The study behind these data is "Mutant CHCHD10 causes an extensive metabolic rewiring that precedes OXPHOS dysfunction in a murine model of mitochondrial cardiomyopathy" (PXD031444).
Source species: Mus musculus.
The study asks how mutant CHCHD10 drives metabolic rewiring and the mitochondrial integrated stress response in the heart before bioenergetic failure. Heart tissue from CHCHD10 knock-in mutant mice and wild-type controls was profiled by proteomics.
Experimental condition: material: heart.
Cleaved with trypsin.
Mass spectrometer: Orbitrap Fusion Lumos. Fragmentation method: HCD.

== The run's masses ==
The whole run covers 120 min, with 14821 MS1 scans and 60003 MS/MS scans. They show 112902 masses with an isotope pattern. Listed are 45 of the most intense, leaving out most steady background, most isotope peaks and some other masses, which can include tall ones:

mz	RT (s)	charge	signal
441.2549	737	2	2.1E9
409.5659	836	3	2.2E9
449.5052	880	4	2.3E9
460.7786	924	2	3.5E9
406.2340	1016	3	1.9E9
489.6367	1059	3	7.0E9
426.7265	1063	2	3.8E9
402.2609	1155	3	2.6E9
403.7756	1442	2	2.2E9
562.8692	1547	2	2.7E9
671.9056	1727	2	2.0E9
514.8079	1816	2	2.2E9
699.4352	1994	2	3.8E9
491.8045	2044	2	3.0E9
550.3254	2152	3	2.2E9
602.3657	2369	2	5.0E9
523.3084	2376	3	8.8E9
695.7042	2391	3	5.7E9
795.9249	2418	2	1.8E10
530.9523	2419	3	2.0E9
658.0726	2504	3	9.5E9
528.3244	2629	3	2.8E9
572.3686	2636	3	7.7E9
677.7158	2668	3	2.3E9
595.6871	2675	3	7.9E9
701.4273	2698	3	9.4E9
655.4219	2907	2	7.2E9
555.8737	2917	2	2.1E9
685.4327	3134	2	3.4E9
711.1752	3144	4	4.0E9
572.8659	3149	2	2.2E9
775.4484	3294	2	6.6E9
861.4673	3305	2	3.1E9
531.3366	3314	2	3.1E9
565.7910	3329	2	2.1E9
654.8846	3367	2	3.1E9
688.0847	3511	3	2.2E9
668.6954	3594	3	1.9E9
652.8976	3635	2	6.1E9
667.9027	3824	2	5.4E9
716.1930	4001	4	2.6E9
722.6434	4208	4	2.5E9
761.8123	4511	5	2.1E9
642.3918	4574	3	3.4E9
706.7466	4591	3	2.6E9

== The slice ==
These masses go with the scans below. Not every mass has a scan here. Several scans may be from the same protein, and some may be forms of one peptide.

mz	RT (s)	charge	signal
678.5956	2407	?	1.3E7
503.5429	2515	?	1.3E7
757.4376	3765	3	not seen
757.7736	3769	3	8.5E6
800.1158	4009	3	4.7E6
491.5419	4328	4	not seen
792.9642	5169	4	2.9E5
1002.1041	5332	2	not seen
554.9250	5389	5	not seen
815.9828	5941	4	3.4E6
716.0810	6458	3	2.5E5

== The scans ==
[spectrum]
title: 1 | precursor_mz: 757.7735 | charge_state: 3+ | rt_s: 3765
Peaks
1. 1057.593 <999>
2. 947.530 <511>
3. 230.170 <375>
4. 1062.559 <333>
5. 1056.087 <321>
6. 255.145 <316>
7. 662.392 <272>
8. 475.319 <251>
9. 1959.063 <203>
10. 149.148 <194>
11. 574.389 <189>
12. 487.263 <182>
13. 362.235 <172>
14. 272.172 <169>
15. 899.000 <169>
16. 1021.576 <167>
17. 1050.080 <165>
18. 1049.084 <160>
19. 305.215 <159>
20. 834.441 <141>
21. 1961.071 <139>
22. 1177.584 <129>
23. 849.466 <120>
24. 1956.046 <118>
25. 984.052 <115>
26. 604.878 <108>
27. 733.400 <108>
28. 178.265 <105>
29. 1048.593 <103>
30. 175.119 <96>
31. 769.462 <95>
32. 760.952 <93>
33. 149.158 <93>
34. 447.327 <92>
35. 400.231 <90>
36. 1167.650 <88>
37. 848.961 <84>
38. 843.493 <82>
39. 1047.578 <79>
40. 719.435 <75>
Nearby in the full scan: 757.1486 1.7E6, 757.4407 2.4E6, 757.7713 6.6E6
Candidate: (+304.21)-GIVSK(+304.21)DDITFVSGAPR as its M+1 isotope (99%)
From: Integrin alpha-6 (Itga6, Q61739)
Matched peaks:
- y1+, 175.119
- y2-NH3+, 255.145
- y2+, 272.172
- intact tag, 305.215
- b1+, 362.235
- y4+, 400.231
- a2+, 447.327
- b2+, 475.319
- y5+, 487.263
- b3+, 574.389
- b6++, 604.878
- b7++, 662.392
- y7+, 733.400
- b9++, 769.462
- y8+, 834.441
- y13++, 848.961
- y13++ iso1, 849.466
- y9+, 947.530
- b15++, 1048.593
- y10+, 1062.559
- y11+, 1177.584

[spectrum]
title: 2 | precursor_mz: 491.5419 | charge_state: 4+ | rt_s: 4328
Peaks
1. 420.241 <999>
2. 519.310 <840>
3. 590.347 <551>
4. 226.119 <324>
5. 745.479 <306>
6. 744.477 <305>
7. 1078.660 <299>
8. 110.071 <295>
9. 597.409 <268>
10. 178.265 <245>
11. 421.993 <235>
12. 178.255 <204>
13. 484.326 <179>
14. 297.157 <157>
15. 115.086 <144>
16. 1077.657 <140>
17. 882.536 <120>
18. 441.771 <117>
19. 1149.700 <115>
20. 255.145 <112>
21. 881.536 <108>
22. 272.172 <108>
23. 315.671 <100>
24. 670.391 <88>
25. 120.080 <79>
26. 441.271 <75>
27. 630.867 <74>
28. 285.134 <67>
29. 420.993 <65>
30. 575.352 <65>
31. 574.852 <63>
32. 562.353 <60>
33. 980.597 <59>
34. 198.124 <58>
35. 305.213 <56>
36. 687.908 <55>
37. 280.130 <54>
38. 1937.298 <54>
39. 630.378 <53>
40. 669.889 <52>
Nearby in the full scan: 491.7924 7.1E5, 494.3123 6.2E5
Candidate: (+304.21)-DVAPQAPVHFLVIPR (99%)
From: Adenosine 5'-monophosphoramidase HINT2 (Hint2, Q9D0S9)
Matched peaks:
- imm(H), 110.071
- imm(F), 120.080
- PQ-CO internal, 198.124
- PQ internal, 226.119
- y2-NH3+, 255.145
- y2+, 272.172
- HF internal, 285.134
- APQ internal, 297.157
- intact tag, 305.213
- b1+, 420.241
- y7++, 441.271
- y4+, 484.326
- b2+, 519.310
- a3+, 562.353
- y10++, 574.852
- y10++ iso1, 575.352
- b3+, 590.347
- y5+, 597.409
- y6+, 744.477
- y7+, 881.536
- y7+ iso1, 882.536
- y8+, 980.597
- y9+, 1077.657

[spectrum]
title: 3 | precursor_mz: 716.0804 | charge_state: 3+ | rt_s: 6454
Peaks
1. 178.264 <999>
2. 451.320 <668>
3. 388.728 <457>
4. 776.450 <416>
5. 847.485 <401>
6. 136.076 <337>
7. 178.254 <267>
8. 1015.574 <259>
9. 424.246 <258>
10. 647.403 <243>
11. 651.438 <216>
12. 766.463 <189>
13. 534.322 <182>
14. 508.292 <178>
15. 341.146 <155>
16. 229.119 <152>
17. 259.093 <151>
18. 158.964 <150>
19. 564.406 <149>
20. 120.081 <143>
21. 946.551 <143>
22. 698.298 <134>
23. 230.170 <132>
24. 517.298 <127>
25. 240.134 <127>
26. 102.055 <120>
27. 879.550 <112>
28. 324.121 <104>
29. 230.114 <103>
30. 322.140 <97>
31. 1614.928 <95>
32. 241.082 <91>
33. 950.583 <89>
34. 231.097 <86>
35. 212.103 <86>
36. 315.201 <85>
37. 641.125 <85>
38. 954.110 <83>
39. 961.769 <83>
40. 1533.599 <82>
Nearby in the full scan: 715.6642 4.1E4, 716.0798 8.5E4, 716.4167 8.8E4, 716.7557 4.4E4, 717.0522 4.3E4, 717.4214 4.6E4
Candidate: (+304.21)-AASLEAVSYAIDSLK(+304.21) (99%)
From: Molybdopterin synthase catalytic subunit (Mocs2, Q9Z223)
Matched peaks:
- imm(E), 102.055
- imm(Y), 136.076
- ID internal, 229.119
- SYA internal, 322.140
- y1+, 451.320
- b3+, 534.322
- y2+, 564.406
- b4+, 647.403
- y3+, 651.438
- y4+, 766.463
- b5+, 776.450
- b6+, 847.485
- y5+, 879.550
- b7+, 946.551
- y6+, 950.583
- b8-H2O+, 1015.574

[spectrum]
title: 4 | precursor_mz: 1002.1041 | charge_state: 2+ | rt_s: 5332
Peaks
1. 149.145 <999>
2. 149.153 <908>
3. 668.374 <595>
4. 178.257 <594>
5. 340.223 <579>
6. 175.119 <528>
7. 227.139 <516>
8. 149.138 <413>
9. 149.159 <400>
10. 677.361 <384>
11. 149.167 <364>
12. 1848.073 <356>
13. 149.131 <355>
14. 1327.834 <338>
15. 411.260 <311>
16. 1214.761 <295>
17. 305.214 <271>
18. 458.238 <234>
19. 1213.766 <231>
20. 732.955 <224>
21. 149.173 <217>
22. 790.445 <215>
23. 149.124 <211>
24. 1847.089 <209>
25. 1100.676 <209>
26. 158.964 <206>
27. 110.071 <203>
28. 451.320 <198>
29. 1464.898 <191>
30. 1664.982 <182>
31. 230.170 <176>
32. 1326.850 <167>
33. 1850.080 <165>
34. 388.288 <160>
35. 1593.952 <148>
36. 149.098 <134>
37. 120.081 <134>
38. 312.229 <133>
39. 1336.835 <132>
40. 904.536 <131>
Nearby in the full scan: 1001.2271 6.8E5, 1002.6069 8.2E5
Candidate: (+42.01)-ALLAEHLLK(+304.21)PLPADR (99%)
From: Glycolipid transfer protein (Gltp, Q9JL62)
Matched peaks:
- imm(H), 110.071
- y1+, 175.119
- b2+, 227.139
- intact tag, 305.214
- a3+, 312.229
- b3+, 340.223
- b4+, 411.260
- y4+, 458.238
- y6+, 668.374
- b6+, 677.361
- b7+, 790.445
- y7+, 1100.676
- y8+, 1213.766
- y8+ iso1, 1214.761
- y9+, 1326.850

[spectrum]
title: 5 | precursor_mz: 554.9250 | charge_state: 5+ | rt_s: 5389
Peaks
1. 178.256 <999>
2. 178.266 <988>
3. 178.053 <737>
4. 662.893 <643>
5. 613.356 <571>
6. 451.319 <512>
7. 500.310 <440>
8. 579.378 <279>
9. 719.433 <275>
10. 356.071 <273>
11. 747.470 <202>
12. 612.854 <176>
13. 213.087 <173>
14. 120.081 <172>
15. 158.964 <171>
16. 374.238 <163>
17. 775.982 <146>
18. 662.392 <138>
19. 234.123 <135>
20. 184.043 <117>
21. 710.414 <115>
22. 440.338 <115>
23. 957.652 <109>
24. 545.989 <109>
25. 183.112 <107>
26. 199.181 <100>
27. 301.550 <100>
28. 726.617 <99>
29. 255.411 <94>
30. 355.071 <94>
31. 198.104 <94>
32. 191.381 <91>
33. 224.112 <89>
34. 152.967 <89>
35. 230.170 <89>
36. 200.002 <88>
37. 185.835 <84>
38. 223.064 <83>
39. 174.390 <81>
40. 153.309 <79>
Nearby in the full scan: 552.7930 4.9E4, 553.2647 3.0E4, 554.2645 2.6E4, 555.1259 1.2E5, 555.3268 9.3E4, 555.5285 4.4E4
Candidate: (+304.21)-DK(+304.21)FPEVIINFPDPAQK(+304.21) (99%)
From: Vigilin (Hdlbp, Q8VDJ3)
Matched peaks:
- imm(F), 120.081
- y4++, 374.238
- y1+, 451.319
- b3++, 500.310
- y2+, 579.378
- b5++, 613.356
- b6++, 662.893
- b7++, 719.433
- y4+, 747.470
- b8++, 775.982

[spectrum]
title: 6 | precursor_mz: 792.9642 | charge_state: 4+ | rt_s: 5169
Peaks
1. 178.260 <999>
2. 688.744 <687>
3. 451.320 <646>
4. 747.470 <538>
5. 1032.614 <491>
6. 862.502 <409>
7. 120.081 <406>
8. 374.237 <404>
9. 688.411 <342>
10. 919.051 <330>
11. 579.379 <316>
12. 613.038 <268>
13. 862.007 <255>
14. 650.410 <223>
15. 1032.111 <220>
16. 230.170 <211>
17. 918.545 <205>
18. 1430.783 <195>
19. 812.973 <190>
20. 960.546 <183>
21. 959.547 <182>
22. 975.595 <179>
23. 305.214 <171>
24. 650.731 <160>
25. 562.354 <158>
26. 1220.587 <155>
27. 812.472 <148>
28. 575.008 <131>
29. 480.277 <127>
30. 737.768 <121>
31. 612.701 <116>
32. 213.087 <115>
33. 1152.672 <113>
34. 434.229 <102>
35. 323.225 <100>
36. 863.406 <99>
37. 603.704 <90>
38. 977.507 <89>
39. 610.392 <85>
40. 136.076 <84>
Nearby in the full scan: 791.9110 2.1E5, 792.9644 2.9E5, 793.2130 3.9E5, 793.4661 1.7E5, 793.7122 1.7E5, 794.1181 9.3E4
Against scan 5, the neutral mass is about 398.24 Da heavier. Recurring here: scan 5's y1+, y2+, y4+ and y4++. Shifted by that mass, divided by the ion's charge: that scan's b5++ to 812.472 (b8++ here), b6++ to 862.007 (b9++ here), b7++ to 918.545 (b10++ here).
Candidate: (+304.21)-EIRDK(+304.21)FPEVIINFPDPAQK(+304.21) (99%)
From: Vigilin (Hdlbp, Q8VDJ3)
Matched peaks:
- imm(F), 120.081
- PD internal, 213.087
- intact tag, 305.214
- y4++, 374.237
- y1+, 451.320
- y6++, 480.277
- y2-NH3+, 562.354
- b9+++, 575.008
- y2+, 579.379
- b10+++, 612.701
- y3+, 650.410
- b12+++, 688.411
- b12+++ iso1, 688.744
- y4+, 747.470
- b8++, 812.472
- b8++ iso1, 812.973
- b9++, 862.007
- y5+, 862.502
- b10++, 918.545
- b10++ iso1, 919.051
- y6+, 959.547
- y6+ iso1, 960.546
- b12++, 1032.111
- b12++ iso1, 1032.614

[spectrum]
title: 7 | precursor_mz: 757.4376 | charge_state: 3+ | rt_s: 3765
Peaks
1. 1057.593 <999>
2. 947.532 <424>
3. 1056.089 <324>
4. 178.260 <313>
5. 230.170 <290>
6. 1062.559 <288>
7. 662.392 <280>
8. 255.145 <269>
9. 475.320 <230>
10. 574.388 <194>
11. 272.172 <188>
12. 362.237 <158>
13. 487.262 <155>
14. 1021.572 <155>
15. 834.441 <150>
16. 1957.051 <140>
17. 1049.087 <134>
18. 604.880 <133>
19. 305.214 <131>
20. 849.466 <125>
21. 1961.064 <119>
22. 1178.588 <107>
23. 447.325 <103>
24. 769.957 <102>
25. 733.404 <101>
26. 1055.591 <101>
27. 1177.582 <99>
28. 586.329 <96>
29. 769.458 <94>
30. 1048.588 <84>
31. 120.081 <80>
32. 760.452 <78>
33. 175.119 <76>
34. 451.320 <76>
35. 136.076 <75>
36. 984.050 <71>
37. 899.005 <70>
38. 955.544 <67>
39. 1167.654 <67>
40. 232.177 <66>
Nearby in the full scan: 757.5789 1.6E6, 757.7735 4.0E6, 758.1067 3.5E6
Candidate: (+304.21)-GIVSK(+304.21)DDITFVSGAPR (99%)
From: Integrin alpha-6 (Itga6, Q61739)
Matched peaks:
- imm(F), 120.081
- y1+, 175.119
- y2-NH3+, 255.145
- y2+, 272.172
- intact tag, 305.214
- b1+, 362.237
- a2+, 447.325
- b2+, 475.320
- y5+, 487.262
- b3+, 574.388
- y6+, 586.329
- b6++, 604.880
- b7++, 662.392
- y7+, 733.404
- b9-H2O++, 760.452
- b9++, 769.458
- b9++ iso1, 769.957
- y8+, 834.441
- y9+, 947.532
- b13-H2O++, 955.544
- y10+, 1062.559
- y11+, 1177.582
- y11+ iso1, 1178.588

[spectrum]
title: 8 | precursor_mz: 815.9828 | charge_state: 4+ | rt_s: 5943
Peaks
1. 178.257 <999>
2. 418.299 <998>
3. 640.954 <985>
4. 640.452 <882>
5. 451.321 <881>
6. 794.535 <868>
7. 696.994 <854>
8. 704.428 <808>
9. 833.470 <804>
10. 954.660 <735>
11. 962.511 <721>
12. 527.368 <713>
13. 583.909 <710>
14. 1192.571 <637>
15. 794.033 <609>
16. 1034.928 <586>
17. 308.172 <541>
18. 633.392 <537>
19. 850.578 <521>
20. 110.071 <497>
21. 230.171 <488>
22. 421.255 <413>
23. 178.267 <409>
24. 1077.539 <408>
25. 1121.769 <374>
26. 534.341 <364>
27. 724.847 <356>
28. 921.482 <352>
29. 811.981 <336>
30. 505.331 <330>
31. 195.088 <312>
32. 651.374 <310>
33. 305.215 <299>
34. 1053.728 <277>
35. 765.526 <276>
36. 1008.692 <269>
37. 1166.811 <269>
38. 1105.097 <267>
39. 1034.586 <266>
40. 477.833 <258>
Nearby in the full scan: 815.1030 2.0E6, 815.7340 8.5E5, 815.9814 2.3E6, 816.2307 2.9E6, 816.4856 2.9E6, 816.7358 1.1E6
Candidate: (+304.21)-ISQAEEDDQQLLGHLLLVAK(+304.21)K(+304.21) (99%)
From: Adenosine 5'-monophosphoramidase HINT2 (Hint2, Q9D0S9)
Matched peaks:
- imm(H), 110.071
- GH internal, 195.088
- intact tag, 305.215
- LGH internal, 308.172
- b1+, 418.299
- LLGH internal, 421.255
- y1+, 451.321
- y3++, 477.833
- b2+, 505.331
- y4++, 527.368
- y5++, 583.909
- b3+, 633.392
- y6++, 640.452
- y6++ iso1, 640.954
- y7++, 696.994
- b4+, 704.428
- y8++, 765.526
- y9++, 794.033
- y9++ iso1, 794.535
- b5+, 833.470
- y10++, 850.578
- y3+, 954.660
- b6+, 962.511
- y4+, 1053.728
- b7+, 1077.539
- y5+, 1166.811
- b8+, 1192.571

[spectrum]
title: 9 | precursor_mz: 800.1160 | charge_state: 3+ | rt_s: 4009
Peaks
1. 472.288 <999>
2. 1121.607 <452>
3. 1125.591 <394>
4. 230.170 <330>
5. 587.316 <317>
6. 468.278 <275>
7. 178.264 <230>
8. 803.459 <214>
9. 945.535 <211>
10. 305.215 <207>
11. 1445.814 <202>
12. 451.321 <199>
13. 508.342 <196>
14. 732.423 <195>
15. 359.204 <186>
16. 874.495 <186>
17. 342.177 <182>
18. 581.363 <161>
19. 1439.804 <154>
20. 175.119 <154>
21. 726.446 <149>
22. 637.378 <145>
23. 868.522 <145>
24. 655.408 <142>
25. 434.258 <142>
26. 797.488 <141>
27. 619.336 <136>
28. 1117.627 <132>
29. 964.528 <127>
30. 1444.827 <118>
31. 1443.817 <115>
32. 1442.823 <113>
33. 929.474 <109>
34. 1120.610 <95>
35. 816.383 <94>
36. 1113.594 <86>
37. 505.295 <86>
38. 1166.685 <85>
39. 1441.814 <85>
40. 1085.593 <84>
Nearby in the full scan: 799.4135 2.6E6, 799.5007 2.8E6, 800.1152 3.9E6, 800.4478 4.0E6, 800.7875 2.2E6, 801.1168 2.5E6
Candidate: (+304.21)-YLMK(+304.21)EPVLNDDLPSR (99%)
From: Dimethylaniline monooxygenase [N-oxide-forming] 2 (Fmo2, Q8K2I3)
Matched peaks:
- y1+, 175.119
- intact tag, 305.215
- y3-NH3+, 342.177
- y3+, 359.204
- b1+, 468.278
- y4+, 472.288
- b2+, 581.363
- y5+, 587.316
- b5++, 637.378
- y7+, 816.383
- y8+, 929.474
- y10+, 1125.591

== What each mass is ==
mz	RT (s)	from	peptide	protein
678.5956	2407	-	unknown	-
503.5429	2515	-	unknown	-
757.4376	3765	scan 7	(+304.21)-GIVSK(+304.21)DDITFVSGAPR	Itga6
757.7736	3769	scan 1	(+304.21)-GIVSK(+304.21)DDITFVSGAPR as its M+1 isotope	Itga6
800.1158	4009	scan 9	(+304.21)-YLMK(+304.21)EPVLNDDLPSR	Fmo2
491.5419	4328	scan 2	(+304.21)-DVAPQAPVHFLVIPR	Hint2
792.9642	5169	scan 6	(+304.21)-EIRDK(+304.21)FPEVIINFPDPAQK(+304.21)	Hdlbp
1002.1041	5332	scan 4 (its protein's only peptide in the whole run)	(+42.01)-ALLAEHLLK(+304.21)PLPADR	Gltp (rests on one peptide)
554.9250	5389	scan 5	(+304.21)-DK(+304.21)FPEVIINFPDPAQK(+304.21)	Hdlbp
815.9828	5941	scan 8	(+304.21)-ISQAEEDDQQLLGHLLLVAK(+304.21)K(+304.21)	Hint2
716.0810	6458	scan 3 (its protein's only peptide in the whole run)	(+304.21)-AASLEAVSYAIDSLK(+304.21)	Mocs2 (rests on one peptide)

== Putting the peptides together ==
- Scans 2 and 8: 2 peptides of Adenosine 5'-monophosphoramidase HINT2 (Hint2, Q9D0S9). These scans cover residues 80-94 and 100-120 of its 163 residues.
- Scans 5 and 6: 2 peptides of Vigilin (Hdlbp, Q8VDJ3). These scans cover residues 532-550 of its 1268 residues.